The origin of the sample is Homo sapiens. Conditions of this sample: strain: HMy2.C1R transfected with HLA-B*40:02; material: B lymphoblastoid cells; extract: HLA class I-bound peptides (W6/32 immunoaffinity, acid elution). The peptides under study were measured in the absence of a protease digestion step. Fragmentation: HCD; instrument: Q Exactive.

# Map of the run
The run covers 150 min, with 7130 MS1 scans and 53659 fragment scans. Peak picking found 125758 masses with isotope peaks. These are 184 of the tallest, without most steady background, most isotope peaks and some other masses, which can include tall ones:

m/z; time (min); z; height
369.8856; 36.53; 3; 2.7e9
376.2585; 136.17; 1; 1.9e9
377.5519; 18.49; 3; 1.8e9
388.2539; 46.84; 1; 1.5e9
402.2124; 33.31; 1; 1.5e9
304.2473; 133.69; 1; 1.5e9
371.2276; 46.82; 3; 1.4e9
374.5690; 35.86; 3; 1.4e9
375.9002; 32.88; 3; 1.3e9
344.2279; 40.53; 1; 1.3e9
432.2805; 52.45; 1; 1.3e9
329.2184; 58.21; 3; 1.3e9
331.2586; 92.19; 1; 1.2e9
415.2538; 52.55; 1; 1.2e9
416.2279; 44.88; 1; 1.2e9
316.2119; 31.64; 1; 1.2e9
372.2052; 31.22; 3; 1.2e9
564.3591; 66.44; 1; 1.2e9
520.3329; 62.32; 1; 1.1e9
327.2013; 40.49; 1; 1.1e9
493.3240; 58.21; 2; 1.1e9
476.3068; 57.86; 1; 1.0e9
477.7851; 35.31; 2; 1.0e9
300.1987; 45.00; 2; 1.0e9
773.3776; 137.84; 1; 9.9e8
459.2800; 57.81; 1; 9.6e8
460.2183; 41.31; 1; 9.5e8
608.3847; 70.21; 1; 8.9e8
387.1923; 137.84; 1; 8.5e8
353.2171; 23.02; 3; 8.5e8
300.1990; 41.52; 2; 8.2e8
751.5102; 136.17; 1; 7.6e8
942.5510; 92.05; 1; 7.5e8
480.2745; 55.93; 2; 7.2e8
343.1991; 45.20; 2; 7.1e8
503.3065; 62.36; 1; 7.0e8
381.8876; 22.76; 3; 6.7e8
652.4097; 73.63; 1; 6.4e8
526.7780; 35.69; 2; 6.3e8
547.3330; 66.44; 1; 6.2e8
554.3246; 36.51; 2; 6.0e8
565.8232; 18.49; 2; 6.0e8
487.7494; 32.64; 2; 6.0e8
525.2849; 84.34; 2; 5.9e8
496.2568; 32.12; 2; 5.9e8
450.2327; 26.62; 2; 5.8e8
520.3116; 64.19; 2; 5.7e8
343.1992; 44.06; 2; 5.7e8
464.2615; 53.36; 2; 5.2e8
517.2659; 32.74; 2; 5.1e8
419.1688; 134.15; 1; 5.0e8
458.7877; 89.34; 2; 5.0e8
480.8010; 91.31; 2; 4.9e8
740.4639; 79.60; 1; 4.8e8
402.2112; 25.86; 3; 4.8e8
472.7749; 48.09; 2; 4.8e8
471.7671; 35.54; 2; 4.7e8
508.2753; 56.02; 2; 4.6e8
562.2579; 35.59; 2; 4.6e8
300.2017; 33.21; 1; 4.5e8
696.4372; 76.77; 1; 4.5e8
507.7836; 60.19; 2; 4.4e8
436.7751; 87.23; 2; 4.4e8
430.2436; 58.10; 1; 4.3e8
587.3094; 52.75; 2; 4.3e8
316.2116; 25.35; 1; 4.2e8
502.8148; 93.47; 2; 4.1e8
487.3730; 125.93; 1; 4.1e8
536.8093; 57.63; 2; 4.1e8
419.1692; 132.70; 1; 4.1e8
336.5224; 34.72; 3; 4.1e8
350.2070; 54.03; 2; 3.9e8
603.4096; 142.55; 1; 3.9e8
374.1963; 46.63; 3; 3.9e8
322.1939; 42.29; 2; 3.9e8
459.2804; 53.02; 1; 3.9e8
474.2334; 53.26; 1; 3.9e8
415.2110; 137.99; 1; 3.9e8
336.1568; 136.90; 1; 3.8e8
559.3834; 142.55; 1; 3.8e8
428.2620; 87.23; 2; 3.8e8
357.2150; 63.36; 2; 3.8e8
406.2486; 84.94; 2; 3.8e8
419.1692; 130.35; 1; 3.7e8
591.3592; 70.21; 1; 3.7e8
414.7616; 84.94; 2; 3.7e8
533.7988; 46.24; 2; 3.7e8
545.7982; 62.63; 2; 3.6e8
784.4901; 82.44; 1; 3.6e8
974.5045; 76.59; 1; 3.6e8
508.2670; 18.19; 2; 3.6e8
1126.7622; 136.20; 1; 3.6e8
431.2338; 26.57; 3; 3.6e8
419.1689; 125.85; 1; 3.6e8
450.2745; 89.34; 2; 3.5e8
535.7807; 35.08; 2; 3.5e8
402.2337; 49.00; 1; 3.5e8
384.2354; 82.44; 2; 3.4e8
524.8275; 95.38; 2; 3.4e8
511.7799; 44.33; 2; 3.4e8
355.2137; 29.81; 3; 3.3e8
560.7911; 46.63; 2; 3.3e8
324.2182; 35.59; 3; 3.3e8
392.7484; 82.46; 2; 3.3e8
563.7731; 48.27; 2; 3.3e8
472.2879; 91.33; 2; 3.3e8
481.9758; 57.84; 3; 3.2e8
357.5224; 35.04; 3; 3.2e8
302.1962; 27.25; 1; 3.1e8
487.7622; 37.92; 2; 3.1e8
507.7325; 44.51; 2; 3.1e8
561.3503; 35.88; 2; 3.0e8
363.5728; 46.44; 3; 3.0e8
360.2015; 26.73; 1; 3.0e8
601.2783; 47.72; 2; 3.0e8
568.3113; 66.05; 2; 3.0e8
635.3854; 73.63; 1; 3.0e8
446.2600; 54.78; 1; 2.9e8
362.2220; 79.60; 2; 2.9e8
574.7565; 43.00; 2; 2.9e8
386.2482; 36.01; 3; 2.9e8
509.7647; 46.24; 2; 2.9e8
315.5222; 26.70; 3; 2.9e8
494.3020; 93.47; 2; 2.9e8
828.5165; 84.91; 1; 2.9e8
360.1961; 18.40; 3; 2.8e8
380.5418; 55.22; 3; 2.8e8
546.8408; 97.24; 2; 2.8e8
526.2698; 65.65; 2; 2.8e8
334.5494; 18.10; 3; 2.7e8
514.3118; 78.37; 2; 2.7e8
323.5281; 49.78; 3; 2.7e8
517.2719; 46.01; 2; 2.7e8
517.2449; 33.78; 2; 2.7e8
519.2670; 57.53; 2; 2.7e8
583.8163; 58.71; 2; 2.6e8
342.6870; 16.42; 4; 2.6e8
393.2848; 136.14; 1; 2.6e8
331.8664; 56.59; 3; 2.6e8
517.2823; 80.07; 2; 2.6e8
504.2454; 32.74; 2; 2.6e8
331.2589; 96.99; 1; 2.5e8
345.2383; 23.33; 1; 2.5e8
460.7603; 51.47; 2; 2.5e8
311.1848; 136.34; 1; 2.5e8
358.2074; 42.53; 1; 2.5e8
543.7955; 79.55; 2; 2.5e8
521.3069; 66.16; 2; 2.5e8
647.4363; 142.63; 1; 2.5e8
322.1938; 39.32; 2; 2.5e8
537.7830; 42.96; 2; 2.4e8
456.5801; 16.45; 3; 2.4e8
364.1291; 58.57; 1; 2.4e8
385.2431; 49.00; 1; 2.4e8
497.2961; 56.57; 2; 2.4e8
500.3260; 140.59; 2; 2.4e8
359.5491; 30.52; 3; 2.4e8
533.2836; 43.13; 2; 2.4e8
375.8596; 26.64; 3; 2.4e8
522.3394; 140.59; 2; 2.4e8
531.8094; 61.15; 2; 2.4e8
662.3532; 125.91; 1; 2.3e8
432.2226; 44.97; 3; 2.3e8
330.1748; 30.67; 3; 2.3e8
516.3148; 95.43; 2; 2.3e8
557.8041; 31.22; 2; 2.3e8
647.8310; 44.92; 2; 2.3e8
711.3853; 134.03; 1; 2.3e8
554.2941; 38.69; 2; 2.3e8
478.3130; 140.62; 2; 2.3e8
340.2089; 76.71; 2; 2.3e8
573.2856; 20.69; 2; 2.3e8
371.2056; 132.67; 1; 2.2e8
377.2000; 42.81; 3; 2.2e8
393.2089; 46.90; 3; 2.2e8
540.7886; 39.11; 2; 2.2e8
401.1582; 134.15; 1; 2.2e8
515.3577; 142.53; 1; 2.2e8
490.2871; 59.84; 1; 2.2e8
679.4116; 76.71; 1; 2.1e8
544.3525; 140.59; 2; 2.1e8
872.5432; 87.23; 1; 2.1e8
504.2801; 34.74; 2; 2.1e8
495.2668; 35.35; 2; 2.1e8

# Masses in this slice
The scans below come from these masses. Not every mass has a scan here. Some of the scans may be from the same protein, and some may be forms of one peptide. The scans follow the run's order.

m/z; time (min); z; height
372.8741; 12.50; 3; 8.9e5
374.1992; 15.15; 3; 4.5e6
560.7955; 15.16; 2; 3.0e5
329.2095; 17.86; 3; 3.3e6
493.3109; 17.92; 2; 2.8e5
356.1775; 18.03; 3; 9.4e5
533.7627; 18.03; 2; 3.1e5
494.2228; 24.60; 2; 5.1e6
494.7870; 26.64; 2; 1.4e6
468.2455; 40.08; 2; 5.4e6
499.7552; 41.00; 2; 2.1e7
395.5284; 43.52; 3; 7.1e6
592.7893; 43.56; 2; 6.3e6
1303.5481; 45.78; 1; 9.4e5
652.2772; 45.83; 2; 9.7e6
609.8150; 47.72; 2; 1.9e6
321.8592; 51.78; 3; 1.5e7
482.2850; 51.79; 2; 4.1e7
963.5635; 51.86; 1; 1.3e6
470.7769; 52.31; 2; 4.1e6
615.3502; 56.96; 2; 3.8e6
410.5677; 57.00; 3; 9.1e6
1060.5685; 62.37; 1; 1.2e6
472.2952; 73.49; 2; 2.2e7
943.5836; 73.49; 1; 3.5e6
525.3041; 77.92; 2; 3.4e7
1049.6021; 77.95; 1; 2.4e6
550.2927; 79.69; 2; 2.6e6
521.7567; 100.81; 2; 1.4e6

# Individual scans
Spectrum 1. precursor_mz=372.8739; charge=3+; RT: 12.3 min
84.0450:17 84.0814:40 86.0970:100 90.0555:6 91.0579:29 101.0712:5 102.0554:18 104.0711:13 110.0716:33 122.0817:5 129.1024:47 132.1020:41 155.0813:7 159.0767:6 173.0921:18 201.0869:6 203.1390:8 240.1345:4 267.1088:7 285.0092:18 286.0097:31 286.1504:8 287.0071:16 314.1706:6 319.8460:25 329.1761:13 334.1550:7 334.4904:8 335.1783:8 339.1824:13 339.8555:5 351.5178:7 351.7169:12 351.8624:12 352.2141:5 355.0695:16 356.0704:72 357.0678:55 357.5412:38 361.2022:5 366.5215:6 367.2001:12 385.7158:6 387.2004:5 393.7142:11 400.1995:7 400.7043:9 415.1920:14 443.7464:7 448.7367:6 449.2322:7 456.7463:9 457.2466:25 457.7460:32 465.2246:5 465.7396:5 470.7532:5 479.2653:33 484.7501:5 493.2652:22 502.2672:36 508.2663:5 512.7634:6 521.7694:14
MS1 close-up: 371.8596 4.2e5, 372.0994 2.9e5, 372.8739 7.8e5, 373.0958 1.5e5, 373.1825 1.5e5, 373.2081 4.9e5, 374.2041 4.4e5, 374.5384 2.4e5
Peak labels:
mz,ion
132.1020,y1+ +L
203.1390,y2+ +A
351.7169,y6++
286.1504,b2+ +RE
415.1920,b3+ +E
393.7142,b6++ +SRK
457.7460,b7++ +Q
493.2652,b8++ +A
314.1706,y3-NH3+
448.7367,b7-H2O++
449.2322,b7-NH3++
484.7501,b8-NH3++
387.2004,a3+
367.2001,p-NH3+++
84.0450,imm E-H2O
84.0814,imm K-NH3
86.0970,imm L/I
101.0712,imm Q
102.0554,imm E
Candidate peptides:
- REESRKQAL | 75%
From: Ankyrin repeat and KH domain-containing protein 1 (ANKHD1, Q8IWZ3), if the peptide is right

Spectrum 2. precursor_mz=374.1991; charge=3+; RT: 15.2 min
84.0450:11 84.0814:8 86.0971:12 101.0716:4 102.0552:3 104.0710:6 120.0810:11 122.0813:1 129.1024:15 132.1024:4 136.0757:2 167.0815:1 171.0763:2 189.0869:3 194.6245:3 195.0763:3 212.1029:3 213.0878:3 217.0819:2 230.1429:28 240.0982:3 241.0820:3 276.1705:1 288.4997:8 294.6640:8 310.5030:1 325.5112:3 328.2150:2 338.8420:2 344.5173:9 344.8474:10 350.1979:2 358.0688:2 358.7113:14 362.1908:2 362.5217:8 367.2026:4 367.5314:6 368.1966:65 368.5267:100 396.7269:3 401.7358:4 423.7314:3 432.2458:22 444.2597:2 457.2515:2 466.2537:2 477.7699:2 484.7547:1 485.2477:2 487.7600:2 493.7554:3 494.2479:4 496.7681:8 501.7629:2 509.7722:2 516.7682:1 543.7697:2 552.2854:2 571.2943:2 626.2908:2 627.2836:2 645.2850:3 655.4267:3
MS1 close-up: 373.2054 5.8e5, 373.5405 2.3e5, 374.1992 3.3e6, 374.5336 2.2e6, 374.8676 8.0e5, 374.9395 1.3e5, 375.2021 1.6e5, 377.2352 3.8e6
Peak labels:
mz,ion
230.1429,y4++
294.6640,y5++ +E
358.7113,y6++ +K
432.2458,y7++ +F
288.4997,y7+++
496.7681,y8++ +E
571.2943,y5-NH3+
350.1979,y6-NH3++
423.7314,y7-NH3++
487.7600,y8-H2O++
240.0982,b2-H2O+
241.0820,b2-NH3+
645.2850,b5-NH3+
101.0716,a1+
368.1966,p-H2O+++
368.5267,p-NH3+++
276.1705,FK internal
84.0450,imm E-H2O
84.0814,imm K-NH3
102.0552,imm E
120.0810,imm F
Candidate peptides:
- QEFKEGRRA | 99%
From: Actin-related protein 2/3 complex subunit 2 (ARPC2, O15144)

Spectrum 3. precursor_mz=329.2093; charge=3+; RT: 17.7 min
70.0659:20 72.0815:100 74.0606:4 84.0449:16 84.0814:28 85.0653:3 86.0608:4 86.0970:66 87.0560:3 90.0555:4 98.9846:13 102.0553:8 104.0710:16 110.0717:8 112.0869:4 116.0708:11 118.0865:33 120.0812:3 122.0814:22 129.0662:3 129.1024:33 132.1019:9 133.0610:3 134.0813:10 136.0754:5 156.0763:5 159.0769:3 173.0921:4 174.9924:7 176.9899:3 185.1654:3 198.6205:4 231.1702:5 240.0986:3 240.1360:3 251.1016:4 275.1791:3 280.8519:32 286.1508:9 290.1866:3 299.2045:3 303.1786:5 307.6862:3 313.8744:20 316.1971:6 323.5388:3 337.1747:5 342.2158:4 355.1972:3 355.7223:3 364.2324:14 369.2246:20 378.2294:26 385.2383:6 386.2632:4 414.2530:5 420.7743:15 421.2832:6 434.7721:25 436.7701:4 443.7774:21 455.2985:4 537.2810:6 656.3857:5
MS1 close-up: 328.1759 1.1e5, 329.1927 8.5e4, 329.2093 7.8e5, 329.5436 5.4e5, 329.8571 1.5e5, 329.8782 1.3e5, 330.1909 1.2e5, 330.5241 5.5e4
Peak labels:
mz,ion
118.0865,y1+ +V
231.1702,y2+ +L
286.1508,b2+ +RE
656.3857,b6+
378.2294,b7++ +V
434.7721,b8++ +L
198.6205,b3-H2O++
369.2246,b7-H2O++
323.5388,p-NH3+++
342.2158,GGKV internal
72.0815,imm V
84.0449,imm E-H2O
84.0814,imm K-NH3
86.0970,imm L/I
102.0553,imm E
112.0869,imm R-NH3
Candidate peptides:
- REKGGKVLV | 99%
From: Dual specificity protein phosphatase 5 (DUSP5, Q16690)

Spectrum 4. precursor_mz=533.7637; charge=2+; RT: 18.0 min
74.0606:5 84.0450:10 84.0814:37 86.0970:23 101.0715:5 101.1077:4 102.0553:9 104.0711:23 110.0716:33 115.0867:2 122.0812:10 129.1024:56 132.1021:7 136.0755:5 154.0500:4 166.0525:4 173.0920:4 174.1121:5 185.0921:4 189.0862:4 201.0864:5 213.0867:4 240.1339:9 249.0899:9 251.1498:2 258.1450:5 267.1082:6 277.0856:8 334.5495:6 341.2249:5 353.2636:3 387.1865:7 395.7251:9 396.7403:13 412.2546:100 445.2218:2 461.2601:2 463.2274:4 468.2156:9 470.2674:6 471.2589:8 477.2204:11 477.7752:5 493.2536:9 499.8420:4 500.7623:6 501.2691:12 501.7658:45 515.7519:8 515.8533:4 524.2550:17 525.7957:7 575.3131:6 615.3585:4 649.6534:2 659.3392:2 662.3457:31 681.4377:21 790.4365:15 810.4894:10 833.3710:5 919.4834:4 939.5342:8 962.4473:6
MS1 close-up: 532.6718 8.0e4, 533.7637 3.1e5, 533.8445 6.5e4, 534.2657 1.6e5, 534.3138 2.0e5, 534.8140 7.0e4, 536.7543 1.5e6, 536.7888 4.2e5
Peak labels:
mz,ion
132.1021,y1+ +L
575.3131,y5+
662.3457,y6+ +S
790.4365,y7+ +K
395.7251,y7++
919.4834,y8+ +E
277.0856,b2+ +M[+15.9949]E
468.2156,b8++
470.2674,y4-H2O+
471.2589,y4-NH3+
213.0867,b2-CH4SO+
249.0899,a2+
501.7658,p-CH4SO++
84.0450,imm E-H2O
84.0814,imm K-NH3
86.0970,imm L/I
101.1077,imm K
102.0553,imm E
Candidate peptides:
- M[+15.9949]EKSSREAL | 99%
From: mRNA export factor GLE1 (GLE1, Q53GS7)

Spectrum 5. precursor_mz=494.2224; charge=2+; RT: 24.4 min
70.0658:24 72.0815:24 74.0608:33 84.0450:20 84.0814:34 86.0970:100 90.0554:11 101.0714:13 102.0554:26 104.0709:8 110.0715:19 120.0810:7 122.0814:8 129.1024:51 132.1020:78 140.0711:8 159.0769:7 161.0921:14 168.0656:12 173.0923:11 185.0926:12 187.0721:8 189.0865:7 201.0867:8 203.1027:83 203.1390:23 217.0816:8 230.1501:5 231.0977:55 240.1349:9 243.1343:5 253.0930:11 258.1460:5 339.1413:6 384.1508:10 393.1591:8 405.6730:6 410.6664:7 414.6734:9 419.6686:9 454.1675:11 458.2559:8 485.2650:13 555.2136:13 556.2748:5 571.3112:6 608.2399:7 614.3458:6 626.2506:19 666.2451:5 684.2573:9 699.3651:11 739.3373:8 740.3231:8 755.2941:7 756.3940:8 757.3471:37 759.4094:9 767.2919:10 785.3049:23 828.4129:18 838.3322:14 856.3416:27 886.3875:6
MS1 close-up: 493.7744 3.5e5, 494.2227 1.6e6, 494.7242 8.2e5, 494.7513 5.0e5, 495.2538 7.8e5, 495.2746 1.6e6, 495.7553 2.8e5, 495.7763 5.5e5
Peak labels:
mz,ion
132.1020,y1+ +L
203.1390,y2+ +A
556.2748,y5+ +HDT
757.3471,y7+ +SN
886.3875,y8+ +E
231.0977,b2+ +TE
684.2573,b6+
785.3049,b7+ +T
393.1591,b7++
856.3416,b8+ +A
739.3373,y7-H2O+
740.3231,y7-NH3+
666.2451,b6-H2O+
767.2919,b7-H2O+
384.1508,b7-H2O++
838.3322,b8-H2O+
419.6686,b8-H2O++
74.0608,a1+
203.1027,a2+
173.0923,TA internal
189.0865,ES-CO internal
217.0816,ES internal
253.0930,HD internal
339.1413,SNH internal
454.1675,SNHD internal
84.0450,imm E-H2O
86.0970,imm L/I
102.0554,imm E
110.0715,imm H
Candidate peptides:
- TESNHDTAL | 99%
From: Ankyrin repeat and KH domain-containing protein 1 (ANKHD1, Q8IWZ3) (or a close relative)

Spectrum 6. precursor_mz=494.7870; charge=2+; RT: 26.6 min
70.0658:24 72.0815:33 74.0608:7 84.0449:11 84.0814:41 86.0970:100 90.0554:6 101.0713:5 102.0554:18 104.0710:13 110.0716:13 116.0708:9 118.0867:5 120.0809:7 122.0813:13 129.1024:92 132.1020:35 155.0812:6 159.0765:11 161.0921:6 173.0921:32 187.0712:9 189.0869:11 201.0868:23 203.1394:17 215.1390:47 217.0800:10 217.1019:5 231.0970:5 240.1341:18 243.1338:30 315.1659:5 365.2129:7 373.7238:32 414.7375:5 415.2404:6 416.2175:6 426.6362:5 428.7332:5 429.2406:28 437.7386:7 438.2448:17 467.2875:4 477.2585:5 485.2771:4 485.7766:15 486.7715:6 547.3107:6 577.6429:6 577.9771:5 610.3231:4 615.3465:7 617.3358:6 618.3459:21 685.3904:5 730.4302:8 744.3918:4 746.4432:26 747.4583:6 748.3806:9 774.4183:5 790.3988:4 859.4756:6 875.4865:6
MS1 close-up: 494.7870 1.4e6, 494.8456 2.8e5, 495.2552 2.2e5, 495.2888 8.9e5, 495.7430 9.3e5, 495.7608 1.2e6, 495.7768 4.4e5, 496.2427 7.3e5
Peak labels:
mz,ion
132.1020,y1+ +L
203.1394,y2+ +A
547.3107,y5+ +DKT
618.3459,y6+ +A
746.4432,y7+ +K
373.7238,y7++
875.4865,y8+ +E
438.2448,y8++
243.1338,b2+ +LE
685.3904,b6+
429.2406,b8++ +TA
365.2129,y7-NH3++
215.1390,a2+
485.7766,p-H2O++
155.0812,TA-H2O internal
159.0765,AD-CO internal
173.0921,TA internal
187.0712,AD internal
315.1659,KAD internal
416.2175,ADKT internal
74.0608,imm T
84.0449,imm E-H2O
84.0814,imm K-NH3
86.0970,imm L/I
102.0554,imm E
Candidate peptides:
- LEKADKTAL | 99%
From: Cyclin-T1 (CCNT1, O60563)

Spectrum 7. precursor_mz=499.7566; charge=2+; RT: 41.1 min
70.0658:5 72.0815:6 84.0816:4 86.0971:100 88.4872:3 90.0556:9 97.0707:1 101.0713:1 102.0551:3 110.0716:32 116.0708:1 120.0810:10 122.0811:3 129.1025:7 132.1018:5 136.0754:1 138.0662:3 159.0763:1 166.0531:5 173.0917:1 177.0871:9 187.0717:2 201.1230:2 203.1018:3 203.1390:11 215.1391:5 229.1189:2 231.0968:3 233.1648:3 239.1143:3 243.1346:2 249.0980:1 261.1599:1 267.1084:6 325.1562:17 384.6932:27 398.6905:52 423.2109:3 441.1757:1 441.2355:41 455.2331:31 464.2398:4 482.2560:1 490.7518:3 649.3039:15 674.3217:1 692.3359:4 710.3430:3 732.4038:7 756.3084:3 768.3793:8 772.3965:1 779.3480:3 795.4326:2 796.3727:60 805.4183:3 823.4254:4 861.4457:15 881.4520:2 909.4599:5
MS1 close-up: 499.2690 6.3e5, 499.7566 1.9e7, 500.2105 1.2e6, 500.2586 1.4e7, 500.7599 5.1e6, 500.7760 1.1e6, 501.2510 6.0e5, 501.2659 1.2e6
Peak labels:
mz,ion
90.0556,y1+ +A
203.1390,y2+ +I
732.4038,y6+
861.4457,y7+ +E
267.1084,b2+ +HE
423.2109,b3+ +R
649.3039,b5+ +PE
325.1562,b5++
796.3727,b6+ +F
398.6905,b6++
909.4599,b7+ +I
455.2331,b7++
249.0980,b2-H2O+
779.3480,b6-NH3+
239.1143,a2+
768.3793,a6+
490.7518,p-H2O++
233.1648,FI-CO internal
261.1599,FI internal
70.0658,imm P
86.0971,imm L/I
102.0551,imm E
110.0716,imm H
120.0810,imm F
Candidate peptides:
- HERPEFIA | 99%
From: Cytochrome c oxidase subunit 6A1, mitochondrial (COX6A1, P12074)

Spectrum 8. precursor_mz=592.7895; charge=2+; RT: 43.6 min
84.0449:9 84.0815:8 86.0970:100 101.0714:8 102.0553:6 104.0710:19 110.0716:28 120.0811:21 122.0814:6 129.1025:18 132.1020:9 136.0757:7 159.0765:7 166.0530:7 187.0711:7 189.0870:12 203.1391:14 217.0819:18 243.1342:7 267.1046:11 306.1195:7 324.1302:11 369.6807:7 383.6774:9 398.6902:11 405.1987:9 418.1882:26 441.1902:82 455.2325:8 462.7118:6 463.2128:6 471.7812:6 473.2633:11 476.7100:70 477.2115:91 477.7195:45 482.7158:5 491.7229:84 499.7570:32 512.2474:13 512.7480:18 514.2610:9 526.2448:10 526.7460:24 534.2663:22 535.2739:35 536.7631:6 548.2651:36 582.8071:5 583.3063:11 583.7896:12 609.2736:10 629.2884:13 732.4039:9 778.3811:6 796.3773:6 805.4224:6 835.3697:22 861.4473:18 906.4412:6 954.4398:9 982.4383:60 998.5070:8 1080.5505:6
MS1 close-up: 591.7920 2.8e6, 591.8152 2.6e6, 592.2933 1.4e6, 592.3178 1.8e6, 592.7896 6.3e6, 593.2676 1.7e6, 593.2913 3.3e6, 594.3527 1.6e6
Relative to scan 7, the neutral mass is about 186.07 Da heavier. Shared peaks include scan 7's y2+, y6+ and y7+. Moved by the same mass, divided by the ion's charge: scan 7's b3+ to 609.2736 (b5+ here), b5+ to 835.3697 (b7+ here), b5++ to 418.1882 (b7++ here), b6+ to 982.4383 (b8+ here), b6++ to 491.7229 (b8++ here).
Peak labels:
mz,ion
203.1391,y2+ +IA
732.4039,y6+
861.4473,y7+ +E
998.5070,y8+ +H
499.7570,y8++
187.0711,b2+ +GE
324.1302,b3+ +H
609.2736,b5+ +ER
835.3697,b7+ +PE
418.1882,b7++
982.4383,b8+ +F
491.7229,b8++
548.2651,b9++ +I
306.1195,b3-H2O+
482.7158,b8-H2O++
159.0765,a2+
954.4398,a8+
512.2474,ERPE internal
84.0449,imm E-H2O
86.0970,imm L/I
102.0553,imm E
110.0716,imm H
120.0811,imm F
Candidate peptides:
- GEHERPEFIA | 99%
From: Cytochrome c oxidase subunit 6A1, mitochondrial (COX6A1, P12074)

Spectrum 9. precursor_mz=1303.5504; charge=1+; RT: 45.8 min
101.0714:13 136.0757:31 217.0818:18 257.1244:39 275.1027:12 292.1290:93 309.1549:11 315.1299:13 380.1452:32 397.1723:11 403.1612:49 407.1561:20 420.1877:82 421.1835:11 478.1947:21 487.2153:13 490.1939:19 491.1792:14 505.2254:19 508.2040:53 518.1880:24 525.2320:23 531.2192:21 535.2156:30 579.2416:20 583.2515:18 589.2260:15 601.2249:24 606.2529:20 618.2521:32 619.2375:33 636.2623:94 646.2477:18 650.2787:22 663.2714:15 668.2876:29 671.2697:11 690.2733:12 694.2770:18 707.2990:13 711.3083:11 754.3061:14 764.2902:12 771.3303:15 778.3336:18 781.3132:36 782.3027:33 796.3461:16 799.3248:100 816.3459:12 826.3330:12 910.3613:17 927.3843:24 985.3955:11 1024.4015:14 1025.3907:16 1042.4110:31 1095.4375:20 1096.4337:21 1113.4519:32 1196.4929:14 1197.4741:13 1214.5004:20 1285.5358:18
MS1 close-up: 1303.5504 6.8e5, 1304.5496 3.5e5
Peak labels:
mz,ion
505.2254,y5+
668.2876,y6+ +Y
796.3461,y7+ +Q
217.0818,b2+ +SE
380.1452,b3+ +Y
508.2040,b4+ +Q
636.2623,b5+ +Q
799.3248,b6+ +Y
927.3843,b7+ +Q
1042.4110,b8+ +D
1113.4519,b9+ +A
1214.5004,b10+ +T
487.2153,y5-H2O+
650.2787,y6-H2O+
778.3336,y7-H2O+
618.2521,b5-H2O+
619.2375,b5-NH3+
781.3132,b6-H2O+
782.3027,b6-NH3+
910.3613,b7-NH3+
1024.4015,b8-H2O+
1025.3907,b8-NH3+
1095.4375,b9-H2O+
1196.4929,b10-H2O+
1197.4741,b10-NH3+
771.3303,a6+
1285.5358,p-H2O+
257.1244,QQ internal
292.1290,YQ internal
315.1299,QDA internal
407.1561,YQD internal
420.1877,YQQ internal
478.1947,YQDA internal
535.2156,QYQD internal
583.2515,YQQY internal
101.0714,imm Q
136.0757,imm Y
1096.4337,b9-H2O+ M+1
Candidate peptides:
- SEYQQYQDATA | 99%
From: Tubulin beta-3 chain (TUBB3, Q13509) (or a close relative)

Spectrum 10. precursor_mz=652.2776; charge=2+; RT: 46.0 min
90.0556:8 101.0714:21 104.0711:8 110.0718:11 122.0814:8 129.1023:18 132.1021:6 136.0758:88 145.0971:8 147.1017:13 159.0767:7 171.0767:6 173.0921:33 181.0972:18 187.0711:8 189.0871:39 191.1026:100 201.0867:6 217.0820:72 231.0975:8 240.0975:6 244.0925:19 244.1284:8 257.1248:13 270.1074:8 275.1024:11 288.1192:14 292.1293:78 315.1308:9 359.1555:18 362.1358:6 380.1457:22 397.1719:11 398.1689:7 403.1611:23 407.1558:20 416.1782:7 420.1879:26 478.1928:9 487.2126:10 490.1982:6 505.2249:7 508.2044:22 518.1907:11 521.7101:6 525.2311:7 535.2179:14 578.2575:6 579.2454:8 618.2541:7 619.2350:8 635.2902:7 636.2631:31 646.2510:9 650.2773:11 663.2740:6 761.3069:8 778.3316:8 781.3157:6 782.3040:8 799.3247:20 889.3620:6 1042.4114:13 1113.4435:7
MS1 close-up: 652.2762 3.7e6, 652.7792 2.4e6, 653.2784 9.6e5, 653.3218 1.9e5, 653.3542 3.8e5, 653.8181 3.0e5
Same neutral mass as scan 9, at another charge and at about the same time. The peaks in common include scan 9's b2+, b3+, b4+, b5+, b6+, b8+, b9+ and y5+.
Peak labels:
mz,ion
90.0556,y1+ +A
191.1026,y2+ +T
505.2249,y5+ +QDA
217.0820,b2+ +SE
380.1457,b3+ +Y
508.2044,b4+ +Q
636.2631,b5+ +Q
799.3247,b6+ +Y
1042.4114,b8+ +QD
1113.4435,b9+ +A
173.0921,y2-H2O+
244.1284,y3-H2O+
359.1555,y4-H2O+
487.2126,y5-H2O+
650.2773,y6-H2O+
778.3316,y7-H2O+
362.1358,b3-H2O+
490.1982,b4-H2O+
618.2541,b5-H2O+
619.2350,b5-NH3+
781.3157,b6-H2O+
782.3040,b6-NH3+
189.0871,a2+
159.0767,DA-CO internal
187.0711,DA internal
244.0925,QD internal
257.1248,QQ internal
270.1074,DAT-H2O internal
288.1192,DAT internal
292.1293,YQ internal
315.1308,QDA internal
407.1558,YQD internal
416.1782,QDAT internal
420.1879,YQQ internal
478.1928,YQDA internal
535.2179,QYQD internal
101.0714,imm Q
136.0758,imm Y
Candidate peptides:
- SEYQQYQDATA | 99%
From: Tubulin beta-3 chain (TUBB3, Q13509) (or a close relative)

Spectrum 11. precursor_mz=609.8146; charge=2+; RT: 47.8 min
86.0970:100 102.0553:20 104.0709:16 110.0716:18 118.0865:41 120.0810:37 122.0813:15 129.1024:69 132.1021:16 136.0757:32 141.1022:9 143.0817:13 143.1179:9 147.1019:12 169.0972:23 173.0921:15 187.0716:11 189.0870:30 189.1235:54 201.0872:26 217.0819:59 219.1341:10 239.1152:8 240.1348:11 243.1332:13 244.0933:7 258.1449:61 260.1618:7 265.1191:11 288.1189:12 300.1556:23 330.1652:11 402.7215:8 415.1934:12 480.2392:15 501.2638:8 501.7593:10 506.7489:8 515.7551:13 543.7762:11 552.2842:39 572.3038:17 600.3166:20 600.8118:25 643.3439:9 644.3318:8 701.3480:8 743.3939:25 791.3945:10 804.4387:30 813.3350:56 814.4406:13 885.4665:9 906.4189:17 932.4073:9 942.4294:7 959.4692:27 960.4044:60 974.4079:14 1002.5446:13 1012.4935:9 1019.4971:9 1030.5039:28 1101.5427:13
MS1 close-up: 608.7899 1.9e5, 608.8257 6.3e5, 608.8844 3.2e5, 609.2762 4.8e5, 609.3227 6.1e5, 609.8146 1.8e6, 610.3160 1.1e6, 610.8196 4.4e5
Peak labels:
mz,ion
118.0865,y1+ +V
189.1235,y2+ +A
260.1618,y3+ +A
1002.5446,y10+
217.0819,b2+ +SE
330.1652,b3+ +L
644.3318,b6+ +EKG
743.3939,b7+ +V
959.4692,b9+ +SE
480.2392,b9++
1030.5039,b10+ +A
515.7551,b10++
1101.5427,b11+ +A
1012.4935,b10-H2O+
506.7489,b10-H2O++
189.0870,a2+
600.8118,p-H2O++
288.1189,SEA internal
86.0970,imm L/I
102.0553,imm E
Candidate peptides:
- SELEKGVSEAAV | 99%
From: SR-related and CTD-associated factor 4 (SCAF4, O95104)

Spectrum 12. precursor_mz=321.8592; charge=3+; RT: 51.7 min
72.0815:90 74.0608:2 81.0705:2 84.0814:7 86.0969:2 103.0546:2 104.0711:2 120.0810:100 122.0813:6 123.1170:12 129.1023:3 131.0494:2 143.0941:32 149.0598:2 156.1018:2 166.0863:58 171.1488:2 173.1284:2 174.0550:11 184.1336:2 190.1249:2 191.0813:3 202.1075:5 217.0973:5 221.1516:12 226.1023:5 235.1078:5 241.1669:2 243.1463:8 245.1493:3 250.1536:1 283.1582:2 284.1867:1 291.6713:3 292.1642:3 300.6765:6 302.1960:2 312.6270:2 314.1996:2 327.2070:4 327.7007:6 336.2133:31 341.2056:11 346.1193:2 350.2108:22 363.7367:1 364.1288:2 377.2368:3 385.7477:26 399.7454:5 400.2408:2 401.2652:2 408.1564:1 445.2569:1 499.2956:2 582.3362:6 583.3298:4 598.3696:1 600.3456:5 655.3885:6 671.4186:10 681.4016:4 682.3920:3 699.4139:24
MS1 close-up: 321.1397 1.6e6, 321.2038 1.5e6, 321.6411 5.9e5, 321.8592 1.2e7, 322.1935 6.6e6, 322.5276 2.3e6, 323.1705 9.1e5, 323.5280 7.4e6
Peak labels:
mz,ion
166.0863,y1+ +F
499.2956,b4+
250.1536,b4++
600.3456,b5+ +T
300.6765,b5++
699.4139,b6+ +V
350.2108,b6++
399.7454,b7++ +V
582.3362,b5-H2O+
291.6713,b5-H2O++
292.1642,b5-NH3++
681.4016,b6-H2O+
682.3920,b6-NH3+
341.2056,b6-H2O++
671.4186,a6+
72.0815,imm V
74.0608,imm T
84.0814,imm K-NH3
120.0810,imm F
Candidate peptides:
- KDRVTVVF | 98%
From: Actin-related protein 2/3 complex subunit 2 (ARPC2, O15144)

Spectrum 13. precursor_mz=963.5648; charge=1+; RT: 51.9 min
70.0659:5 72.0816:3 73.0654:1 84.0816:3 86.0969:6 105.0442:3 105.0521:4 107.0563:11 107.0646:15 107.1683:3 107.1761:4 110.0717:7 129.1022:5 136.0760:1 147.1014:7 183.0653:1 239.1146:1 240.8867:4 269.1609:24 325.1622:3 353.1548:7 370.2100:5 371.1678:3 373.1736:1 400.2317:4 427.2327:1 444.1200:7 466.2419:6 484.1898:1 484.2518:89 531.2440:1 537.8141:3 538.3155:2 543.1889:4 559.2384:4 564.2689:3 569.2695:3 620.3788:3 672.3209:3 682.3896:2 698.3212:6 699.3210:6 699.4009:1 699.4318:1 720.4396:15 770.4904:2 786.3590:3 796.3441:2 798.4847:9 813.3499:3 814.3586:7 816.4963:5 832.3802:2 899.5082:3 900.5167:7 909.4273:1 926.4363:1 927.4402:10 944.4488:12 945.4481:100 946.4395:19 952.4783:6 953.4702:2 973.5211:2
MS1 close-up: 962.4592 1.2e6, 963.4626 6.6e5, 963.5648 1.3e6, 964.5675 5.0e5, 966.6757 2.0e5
Peak labels:
mz,ion
720.4396,y6+
400.2317,b3+ +KDR
699.4009,b6+ +VTV
798.4847,b7+ +V
682.3896,b6-NH3+
770.4904,a7+
72.0816,imm V
84.0816,imm K-NH3
Candidate peptides:
- KDRVTVVF | 90%
From: Actin-related protein 2/3 complex subunit 2 (ARPC2, O15144)

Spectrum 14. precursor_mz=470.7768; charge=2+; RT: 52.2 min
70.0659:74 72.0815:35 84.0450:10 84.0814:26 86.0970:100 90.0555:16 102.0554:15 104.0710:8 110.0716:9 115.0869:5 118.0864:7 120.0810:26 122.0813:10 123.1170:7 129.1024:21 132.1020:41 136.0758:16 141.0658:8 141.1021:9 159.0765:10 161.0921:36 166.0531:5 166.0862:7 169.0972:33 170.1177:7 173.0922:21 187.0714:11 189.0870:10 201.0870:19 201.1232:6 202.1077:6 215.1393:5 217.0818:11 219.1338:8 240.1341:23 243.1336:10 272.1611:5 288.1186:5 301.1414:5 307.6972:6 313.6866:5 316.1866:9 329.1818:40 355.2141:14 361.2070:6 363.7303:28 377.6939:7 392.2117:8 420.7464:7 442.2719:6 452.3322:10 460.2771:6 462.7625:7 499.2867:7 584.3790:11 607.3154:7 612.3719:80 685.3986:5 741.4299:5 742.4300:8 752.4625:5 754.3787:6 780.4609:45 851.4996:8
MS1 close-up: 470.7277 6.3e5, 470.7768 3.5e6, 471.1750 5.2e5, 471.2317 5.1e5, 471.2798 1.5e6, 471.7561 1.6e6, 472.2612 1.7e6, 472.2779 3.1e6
Peak labels:
mz,ion
90.0555,y1+ +A
161.0921,y2+ +A
329.1818,b3+ +KEA
499.2867,b5+ +LG
612.3719,b6+ +I
355.2141,b7++ +P
780.4609,b8+ +A
851.4996,b9+ +A
240.1341,b2-H2O+
584.3790,a6+
752.4625,a8+
141.1021,PA-CO internal
169.0972,PA internal
173.0922,EA-CO internal
201.0870,EA internal
70.0659,imm P
84.0450,imm E-H2O
84.0814,imm K-NH3
86.0970,imm L/I
102.0554,imm E
Candidate peptides:
- KEALGIPAAA | 99%
From: Bifunctional purine biosynthesis protein ATIC (ATIC, P31939)

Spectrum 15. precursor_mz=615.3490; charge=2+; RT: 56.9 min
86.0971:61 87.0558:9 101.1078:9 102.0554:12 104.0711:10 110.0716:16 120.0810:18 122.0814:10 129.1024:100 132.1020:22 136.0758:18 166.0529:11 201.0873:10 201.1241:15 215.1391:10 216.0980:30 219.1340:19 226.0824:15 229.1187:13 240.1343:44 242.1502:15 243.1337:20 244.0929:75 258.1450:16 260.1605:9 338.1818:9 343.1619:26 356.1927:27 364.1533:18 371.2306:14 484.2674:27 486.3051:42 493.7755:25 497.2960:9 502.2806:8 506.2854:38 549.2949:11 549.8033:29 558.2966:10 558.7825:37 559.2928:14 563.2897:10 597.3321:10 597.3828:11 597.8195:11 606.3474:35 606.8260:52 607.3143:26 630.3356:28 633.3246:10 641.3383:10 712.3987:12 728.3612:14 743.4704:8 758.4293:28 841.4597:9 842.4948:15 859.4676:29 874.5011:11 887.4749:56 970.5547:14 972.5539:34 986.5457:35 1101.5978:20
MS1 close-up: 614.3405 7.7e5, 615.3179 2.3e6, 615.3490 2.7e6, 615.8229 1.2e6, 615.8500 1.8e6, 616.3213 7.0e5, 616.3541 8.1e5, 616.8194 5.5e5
Peak labels:
mz,ion
132.1020,y1+ +L
219.1340,y2+ +S
356.1927,y3+ +H
712.3987,y6+ +DKI
859.4676,y7+ +F
972.5539,y8+ +I
1101.5978,y9+ +E
258.1450,b2+ +KE
371.2306,b3+ +I
633.3246,b5+ +FD
874.5011,b7+ +KI
506.2854,b8++ +H
549.8033,b9++ +S
201.1241,y2-H2O+
338.1818,y3-H2O+
841.4597,y7-H2O+
240.1343,b2-H2O+
101.1078,a1+
606.3474,p-H2O++
86.0971,imm L/I
102.0554,imm E
110.0716,imm H
120.0810,imm F
Candidate peptides:
- KEIFDKIHSL | 99%
From: mRNA export factor GLE1 (GLE1, Q53GS7)

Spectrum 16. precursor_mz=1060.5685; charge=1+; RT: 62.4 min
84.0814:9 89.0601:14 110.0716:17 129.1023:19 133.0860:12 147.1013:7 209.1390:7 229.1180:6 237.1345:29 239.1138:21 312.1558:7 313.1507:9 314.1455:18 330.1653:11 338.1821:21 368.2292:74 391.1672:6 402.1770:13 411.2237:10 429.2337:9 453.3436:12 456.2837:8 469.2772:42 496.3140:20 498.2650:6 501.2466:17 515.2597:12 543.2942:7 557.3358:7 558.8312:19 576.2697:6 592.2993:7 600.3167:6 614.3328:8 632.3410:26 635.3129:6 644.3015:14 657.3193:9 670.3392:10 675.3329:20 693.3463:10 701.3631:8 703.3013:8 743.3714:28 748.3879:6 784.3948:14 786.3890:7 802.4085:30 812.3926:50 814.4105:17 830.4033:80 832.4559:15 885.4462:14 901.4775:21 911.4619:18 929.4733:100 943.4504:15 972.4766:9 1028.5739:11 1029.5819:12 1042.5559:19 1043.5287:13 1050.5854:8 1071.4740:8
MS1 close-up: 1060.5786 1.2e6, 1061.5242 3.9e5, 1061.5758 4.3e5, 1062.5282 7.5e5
Peak labels:
mz,ion
368.2292,y3+ +HVL
469.2772,y4+ +T
632.3410,y5+ +Y
832.4559,y7+ +TV
229.1180,b2+ +VE
330.1653,b3+ +T
429.2337,b4+ +V
592.2993,b5+ +Y
693.3463,b6+ +T
830.4033,b7+ +H
929.4733,b8+ +V
614.3328,y5-H2O+
411.2237,b4-H2O+
675.3329,b6-H2O+
812.3926,b7-H2O+
911.4619,b8-H2O+
802.4085,a7+
901.4775,a8+
1042.5559,p-H2O+
209.1390,HV-CO internal
237.1345,HV internal
239.1138,TH internal
338.1821,THV internal
402.1770,YTH internal
501.2466,VYTH internal
110.0716,imm H
Candidate peptides:
- VETVYTHVL | 99%
From: Dolichyl-diphosphooligosaccharide--protein glycosyltransferase subunit 1 (RPN1, P04843)
Probably mixed in: SEVTFALHSA, charge 1, m/z 1061.53; its peaks: y3+ 314.1455, y5+ 498.2650, b7+ 748.3879, b8+ 885.4462, b9+ 972.4766

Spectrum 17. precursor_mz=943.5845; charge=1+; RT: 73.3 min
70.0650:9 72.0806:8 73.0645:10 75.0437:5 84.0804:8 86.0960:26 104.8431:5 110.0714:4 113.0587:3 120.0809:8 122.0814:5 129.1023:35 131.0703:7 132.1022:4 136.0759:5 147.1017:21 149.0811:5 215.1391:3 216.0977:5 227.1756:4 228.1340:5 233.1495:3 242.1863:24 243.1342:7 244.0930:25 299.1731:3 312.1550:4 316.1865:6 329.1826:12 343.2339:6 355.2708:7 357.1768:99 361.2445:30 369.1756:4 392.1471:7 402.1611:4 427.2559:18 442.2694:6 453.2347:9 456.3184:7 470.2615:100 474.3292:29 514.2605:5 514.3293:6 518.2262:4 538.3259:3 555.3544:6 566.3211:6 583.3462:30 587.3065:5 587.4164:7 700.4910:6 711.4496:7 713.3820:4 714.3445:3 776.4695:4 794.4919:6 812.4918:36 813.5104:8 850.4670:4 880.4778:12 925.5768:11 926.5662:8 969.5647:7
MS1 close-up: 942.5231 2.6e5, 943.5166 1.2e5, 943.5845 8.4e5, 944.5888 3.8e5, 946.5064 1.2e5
Peak labels:
mz,ion
132.1022,y1+ +L
233.1495,y2+ +T
361.2445,y3+ +K
474.3292,y4+ +L
587.4164,y5+ +I
700.4910,y6+ +L
244.0930,b2+ +NE
357.1768,b3+ +L
470.2615,b4+ +I
583.3462,b5+ +L
812.4918,b7+ +KT
215.1391,y2-H2O+
343.2339,y3-H2O+
456.3184,y4-H2O+
453.2347,b4-NH3+
566.3211,b5-NH3+
216.0977,a2+
329.1826,a3+
442.2694,a4+
555.3544,a5+
925.5768,p-H2O+
227.1756,LI internal
242.1863,LK internal
243.1342,EL internal
355.2708,ILK internal
84.0804,imm K-NH3
86.0960,imm L/I
Candidate peptides:
- NELILKTL | 90%
- NLEIIKTL | 5%
From: Uridine-cytidine kinase 2 (UCK2, Q9BZX2)

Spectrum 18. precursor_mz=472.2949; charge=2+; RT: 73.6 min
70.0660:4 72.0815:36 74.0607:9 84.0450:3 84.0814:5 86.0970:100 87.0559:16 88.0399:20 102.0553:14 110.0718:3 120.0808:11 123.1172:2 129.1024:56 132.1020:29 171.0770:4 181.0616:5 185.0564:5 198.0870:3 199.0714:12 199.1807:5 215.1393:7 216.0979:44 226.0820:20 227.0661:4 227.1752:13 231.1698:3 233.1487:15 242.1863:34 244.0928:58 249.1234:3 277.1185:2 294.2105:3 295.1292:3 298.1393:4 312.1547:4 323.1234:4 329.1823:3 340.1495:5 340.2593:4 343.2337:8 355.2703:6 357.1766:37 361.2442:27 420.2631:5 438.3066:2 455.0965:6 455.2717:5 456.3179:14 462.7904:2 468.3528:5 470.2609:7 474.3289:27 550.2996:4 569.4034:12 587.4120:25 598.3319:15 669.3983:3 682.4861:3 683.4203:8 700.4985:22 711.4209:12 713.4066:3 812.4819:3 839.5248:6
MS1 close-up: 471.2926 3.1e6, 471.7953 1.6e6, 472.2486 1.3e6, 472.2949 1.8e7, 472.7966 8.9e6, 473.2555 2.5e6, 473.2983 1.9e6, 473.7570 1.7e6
The same neutral mass as scan 17, in a different charge state and at about the same time. The peaks in common include scan 17's b4+, b7+, y1+, y2+, y3+, y4+, y5+ and y6+.
Peak labels:
mz,ion
132.1020,y1+ +L
233.1487,y2+ +T
361.2442,y3+ +K
474.3289,y4+ +L
587.4120,y5+ +I
294.2105,y5++
700.4985,y6+ +L
244.0928,b2+ +NE
357.1766,b3+ +L
470.2609,b4+ +I
812.4819,b7+ +LKT
215.1393,y2-H2O+
343.2337,y3-H2O+
456.3179,y4-H2O+
569.4034,y5-H2O+
682.4861,y6-H2O+
226.0820,b2-H2O+
227.0661,b2-NH3+
340.1495,b3-NH3+
87.0559,a1+
216.0979,a2+
329.1823,a3+
199.1807,LI-CO internal
227.1752,LI internal
242.1863,LK internal
340.2593,LIL internal
355.2703,ILK internal
468.3528,LILK internal
74.0607,imm T
84.0450,imm E-H2O
84.0814,imm K-NH3
86.0970,imm L/I
102.0553,imm E
Candidate peptides:
- NELILKTL | 99%
From: Uridine-cytidine kinase 2 (UCK2, Q9BZX2)

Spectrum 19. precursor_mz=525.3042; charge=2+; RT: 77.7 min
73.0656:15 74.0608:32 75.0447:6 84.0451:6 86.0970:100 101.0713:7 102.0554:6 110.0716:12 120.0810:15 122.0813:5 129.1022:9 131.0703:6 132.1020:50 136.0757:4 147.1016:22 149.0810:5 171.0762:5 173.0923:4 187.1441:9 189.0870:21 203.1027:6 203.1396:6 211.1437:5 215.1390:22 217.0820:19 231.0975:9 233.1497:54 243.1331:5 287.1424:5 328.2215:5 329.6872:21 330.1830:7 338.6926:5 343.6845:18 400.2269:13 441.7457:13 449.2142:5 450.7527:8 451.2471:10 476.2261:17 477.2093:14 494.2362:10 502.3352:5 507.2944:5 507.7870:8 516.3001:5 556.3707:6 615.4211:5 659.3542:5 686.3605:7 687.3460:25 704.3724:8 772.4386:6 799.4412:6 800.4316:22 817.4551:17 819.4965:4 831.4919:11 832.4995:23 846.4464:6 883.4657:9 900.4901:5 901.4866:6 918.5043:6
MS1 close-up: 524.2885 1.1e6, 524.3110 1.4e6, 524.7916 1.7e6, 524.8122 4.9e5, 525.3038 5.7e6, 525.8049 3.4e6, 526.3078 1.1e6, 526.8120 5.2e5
Peak labels:
mz,ion
132.1020,y1+ +L
233.1497,y2+ +T
556.3707,y5+ +PLL
494.2362,b4+
704.3724,b6+ +PL
817.4551,b7+ +L
918.5043,b8+ +T
215.1390,y2-H2O+
328.2215,y3-H2O+
476.2261,b4-H2O+
477.2093,b4-NH3+
287.1424,b5-H2O++
686.3605,b6-H2O+
687.3460,b6-NH3+
343.6845,b6-H2O++
799.4412,b7-H2O+
800.4316,b7-NH3+
400.2269,b7-H2O++
900.4901,b8-H2O+
901.4866,b8-NH3+
450.7527,b8-H2O++
451.2471,b8-NH3++
101.0713,a1+
516.3001,p-H2O++
211.1437,PL internal
74.0608,imm T
84.0451,imm E-H2O
86.0970,imm L/I
102.0554,imm E
110.0716,imm H
Candidate peptides:
- QEVHPLLTL | 99%
From: MAU2 chromatid cohesion factor homolog (MAU2, Q9Y6X3)

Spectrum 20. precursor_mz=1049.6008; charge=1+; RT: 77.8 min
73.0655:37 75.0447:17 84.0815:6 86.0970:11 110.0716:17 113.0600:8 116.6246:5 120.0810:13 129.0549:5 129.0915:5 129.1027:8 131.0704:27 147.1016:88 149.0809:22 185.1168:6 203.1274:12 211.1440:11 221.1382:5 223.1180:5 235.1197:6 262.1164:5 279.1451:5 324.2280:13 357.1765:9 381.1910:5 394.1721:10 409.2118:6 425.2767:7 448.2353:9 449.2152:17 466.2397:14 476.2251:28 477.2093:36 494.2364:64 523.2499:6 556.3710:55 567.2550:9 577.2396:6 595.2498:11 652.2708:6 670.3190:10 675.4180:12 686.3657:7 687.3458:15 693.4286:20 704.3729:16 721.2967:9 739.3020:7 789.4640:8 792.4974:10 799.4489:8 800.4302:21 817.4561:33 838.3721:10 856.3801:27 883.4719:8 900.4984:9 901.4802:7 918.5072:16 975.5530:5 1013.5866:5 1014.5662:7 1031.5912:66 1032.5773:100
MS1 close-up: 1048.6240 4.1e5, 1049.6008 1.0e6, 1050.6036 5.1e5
Same neutral mass as scan 19, in a different charge state and at about the same time. The peaks in common include scan 19's b4+, b6+, b7+, b8+ and y5+.
Peak labels:
mz,ion
556.3710,y5+
693.4286,y6+ +H
792.4974,y7+ +V
357.1765,b3+ +QEV
494.2364,b4+ +H
704.3729,b6+ +PL
817.4561,b7+ +L
918.5072,b8+ +T
675.4180,y6-H2O+
476.2251,b4-H2O+
477.2093,b4-NH3+
686.3657,b6-H2O+
687.3458,b6-NH3+
799.4489,b7-H2O+
800.4302,b7-NH3+
900.4984,b8-H2O+
901.4802,b8-NH3+
466.2397,a4+
789.4640,a7+
1031.5912,p-H2O+
1032.5773,p-NH3+
211.1440,PL internal
235.1197,HP internal
324.2280,PLL internal
425.2767,PLLT internal
86.0970,imm L/I
110.0716,imm H
Candidate peptides:
- QEVHPLLTL | 99%
From: MAU2 chromatid cohesion factor homolog (MAU2, Q9Y6X3)

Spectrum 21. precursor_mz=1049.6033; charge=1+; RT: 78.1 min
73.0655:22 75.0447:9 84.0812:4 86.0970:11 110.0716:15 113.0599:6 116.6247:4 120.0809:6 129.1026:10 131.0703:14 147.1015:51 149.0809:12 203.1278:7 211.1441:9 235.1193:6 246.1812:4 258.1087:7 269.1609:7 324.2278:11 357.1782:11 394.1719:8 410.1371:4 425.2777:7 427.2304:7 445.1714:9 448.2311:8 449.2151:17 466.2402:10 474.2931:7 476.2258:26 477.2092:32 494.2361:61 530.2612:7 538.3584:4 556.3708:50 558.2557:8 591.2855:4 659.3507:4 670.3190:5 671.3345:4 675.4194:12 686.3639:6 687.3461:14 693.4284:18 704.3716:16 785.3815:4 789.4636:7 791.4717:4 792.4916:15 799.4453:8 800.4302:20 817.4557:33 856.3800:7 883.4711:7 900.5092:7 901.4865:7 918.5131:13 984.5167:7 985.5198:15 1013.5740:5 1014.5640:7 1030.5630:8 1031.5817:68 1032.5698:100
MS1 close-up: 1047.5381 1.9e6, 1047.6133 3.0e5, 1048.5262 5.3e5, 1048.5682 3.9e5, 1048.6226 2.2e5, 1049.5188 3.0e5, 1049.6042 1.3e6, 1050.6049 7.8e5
Same neutral mass as scan 19, at another charge and at about the same time. Recurring here: scan 19's b4+, b6+, b7+ and y5+.
Peak labels:
mz,ion
556.3708,y5+
693.4284,y6+ +H
792.4916,y7+ +V
258.1087,b2+ +QE
357.1782,b3+ +V
494.2361,b4+ +H
591.2855,b5+ +P
704.3716,b6+ +L
817.4557,b7+ +L
538.3584,y5-H2O+
675.4194,y6-H2O+
476.2258,b4-H2O+
477.2092,b4-NH3+
686.3639,b6-H2O+
687.3461,b6-NH3+
799.4453,b7-H2O+
800.4302,b7-NH3+
466.2402,a4+
789.4636,a7+
1031.5817,p-H2O+
1032.5698,p-NH3+
211.1441,PL internal
235.1193,HP internal
324.2278,PLL internal
425.2777,PLLT internal
86.0970,imm L/I
110.0716,imm H
Candidate peptides:
- QEVHPLLTL | 99%
From: MAU2 chromatid cohesion factor homolog (MAU2, Q9Y6X3)

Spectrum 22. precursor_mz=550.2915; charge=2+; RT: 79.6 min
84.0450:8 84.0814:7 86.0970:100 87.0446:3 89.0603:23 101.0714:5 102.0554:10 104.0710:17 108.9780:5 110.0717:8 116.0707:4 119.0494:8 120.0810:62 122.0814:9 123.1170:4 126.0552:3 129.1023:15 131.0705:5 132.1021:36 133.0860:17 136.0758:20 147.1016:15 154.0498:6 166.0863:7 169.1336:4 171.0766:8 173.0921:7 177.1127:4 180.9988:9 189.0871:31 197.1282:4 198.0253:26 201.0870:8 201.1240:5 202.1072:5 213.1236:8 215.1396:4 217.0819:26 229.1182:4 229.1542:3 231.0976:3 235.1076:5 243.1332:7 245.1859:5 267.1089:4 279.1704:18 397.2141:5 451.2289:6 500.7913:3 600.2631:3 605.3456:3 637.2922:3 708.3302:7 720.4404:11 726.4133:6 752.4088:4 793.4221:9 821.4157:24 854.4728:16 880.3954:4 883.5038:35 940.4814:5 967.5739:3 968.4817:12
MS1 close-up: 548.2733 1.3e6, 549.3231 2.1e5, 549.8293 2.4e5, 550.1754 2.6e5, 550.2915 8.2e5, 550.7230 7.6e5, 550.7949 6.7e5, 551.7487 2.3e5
Peak labels:
mz,ion
132.1021,y1+ +L
279.1704,y2+ +F
720.4404,y6+
883.5038,y7+ +Y
217.0819,b2+ +SE
637.2922,b5+ +YTR
708.3302,b6+ +A
821.4157,b7+ +L
968.4817,b8+ +F
189.0871,a2+
793.4221,a7+
84.0450,imm E-H2O
86.0970,imm L/I
102.0554,imm E
120.0810,imm F
136.0758,imm Y
Candidate peptides:
- SEYTRALFL | 99%
From: MAU2 chromatid cohesion factor homolog (MAU2, Q9Y6X3)

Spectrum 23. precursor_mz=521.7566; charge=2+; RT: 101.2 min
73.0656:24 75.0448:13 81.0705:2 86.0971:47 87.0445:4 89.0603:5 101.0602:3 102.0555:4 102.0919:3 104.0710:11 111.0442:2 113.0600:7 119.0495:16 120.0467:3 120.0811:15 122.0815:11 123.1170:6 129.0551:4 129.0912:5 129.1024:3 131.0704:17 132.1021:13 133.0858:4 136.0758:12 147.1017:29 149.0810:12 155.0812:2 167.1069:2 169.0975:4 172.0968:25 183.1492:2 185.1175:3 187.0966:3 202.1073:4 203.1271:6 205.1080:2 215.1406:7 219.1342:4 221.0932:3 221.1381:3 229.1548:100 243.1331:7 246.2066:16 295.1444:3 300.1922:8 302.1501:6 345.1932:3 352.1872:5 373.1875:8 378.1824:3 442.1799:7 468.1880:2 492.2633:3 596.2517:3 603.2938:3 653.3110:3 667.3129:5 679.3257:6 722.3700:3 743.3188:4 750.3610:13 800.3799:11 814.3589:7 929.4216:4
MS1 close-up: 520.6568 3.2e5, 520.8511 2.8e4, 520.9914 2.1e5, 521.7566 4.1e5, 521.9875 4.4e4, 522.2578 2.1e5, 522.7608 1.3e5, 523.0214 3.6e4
Peak labels:
mz,ion
132.1021,y1+ +L
229.1548,y2+ +P
300.1922,y3+ +A
295.1444,b2+ +FF
442.1799,b3+ +M[+15.9949]
596.2517,b5+ +PG
743.3188,b6+ +F
814.3589,b7+ +A
378.1824,b3-CH4SO+
679.3257,b6-CH4SO+
750.3610,b7-CH4SO+
302.1501,PGF internal
373.1875,PGFA internal
86.0971,imm L/I
120.0811,imm F
Candidate peptides:
- FFM[+15.9949]PGFAPL | 90%
From: Tubulin beta-3 chain (TUBB3, Q13509) (or a close relative)

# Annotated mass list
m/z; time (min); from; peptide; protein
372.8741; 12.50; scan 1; REESRKQAL (uncertain); ANKHD1, if the peptide is right
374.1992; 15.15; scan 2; QEFKEGRRA; ARPC2
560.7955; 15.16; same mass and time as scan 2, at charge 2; QEFKEGRRA; ARPC2
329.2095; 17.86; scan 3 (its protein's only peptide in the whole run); REKGGKVLV; DUSP5 (rests on one peptide)
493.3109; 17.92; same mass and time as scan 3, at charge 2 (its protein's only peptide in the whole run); REKGGKVLV; DUSP5 (rests on one peptide)
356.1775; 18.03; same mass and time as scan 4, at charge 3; M[+15.9949]EKSSREAL; GLE1
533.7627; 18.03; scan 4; M[+15.9949]EKSSREAL; GLE1
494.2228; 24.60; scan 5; TESNHDTAL; ANKHD1 (or a close relative)
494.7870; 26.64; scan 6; LEKADKTAL; CCNT1
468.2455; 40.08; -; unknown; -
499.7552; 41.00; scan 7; HERPEFIA; COX6A1
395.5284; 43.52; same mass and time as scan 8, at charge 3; GEHERPEFIA; COX6A1
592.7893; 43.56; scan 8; GEHERPEFIA; COX6A1
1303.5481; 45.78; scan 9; SEYQQYQDATA; TUBB3 (or a close relative)
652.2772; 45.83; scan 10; SEYQQYQDATA; TUBB3 (or a close relative)
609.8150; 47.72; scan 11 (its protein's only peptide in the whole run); SELEKGVSEAAV; SCAF4 (rests on one peptide)
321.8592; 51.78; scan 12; KDRVTVVF; ARPC2
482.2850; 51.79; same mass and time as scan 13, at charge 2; KDRVTVVF; ARPC2
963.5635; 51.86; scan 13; KDRVTVVF; ARPC2
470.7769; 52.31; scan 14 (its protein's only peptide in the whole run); KEALGIPAAA; ATIC (rests on one peptide)
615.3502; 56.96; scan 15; KEIFDKIHSL; GLE1
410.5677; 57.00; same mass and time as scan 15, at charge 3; KEIFDKIHSL; GLE1
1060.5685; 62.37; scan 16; VETVYTHVL; RPN1
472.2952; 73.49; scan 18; NELILKTL; UCK2
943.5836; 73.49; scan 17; NELILKTL; UCK2
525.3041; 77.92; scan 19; QEVHPLLTL; MAU2
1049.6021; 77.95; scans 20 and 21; QEVHPLLTL; MAU2
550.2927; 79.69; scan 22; SEYTRALFL; MAU2
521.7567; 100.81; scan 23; FFM[+15.9949]PGFAPL; TUBB3 (or a close relative)

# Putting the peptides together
- Scans 2, 12 and 13: 2 peptides of Actin-related protein 2/3 complex subunit 2 (ARPC2, O15144). These scans cover residues 158-165 and 183-191 of its 300 residues.
- Scans 4 and 15: 2 peptides of mRNA export factor GLE1 (GLE1, Q53GS7). These scans cover residues 191-199 and 442-451 of its 698 residues.
- Scans 7 and 8: 2 peptides of Cytochrome c oxidase subunit 6A1, mitochondrial (COX6A1, P12074). These scans cover residues 64-73 of its 109 residues.
- Scans 9, 10 and 23: 2 peptides of Tubulin beta-3 chain (TUBB3, Q13509). These scans cover residues 265-273 and 420-430 of its 450 residues. Each could also come from a close relative.
- Scans 19, 20, 21 and 22: 2 peptides of MAU2 chromatid cohesion factor homolog (MAU2, Q9Y6X3). These scans cover residues 180-188 and 202-210 of its 613 residues.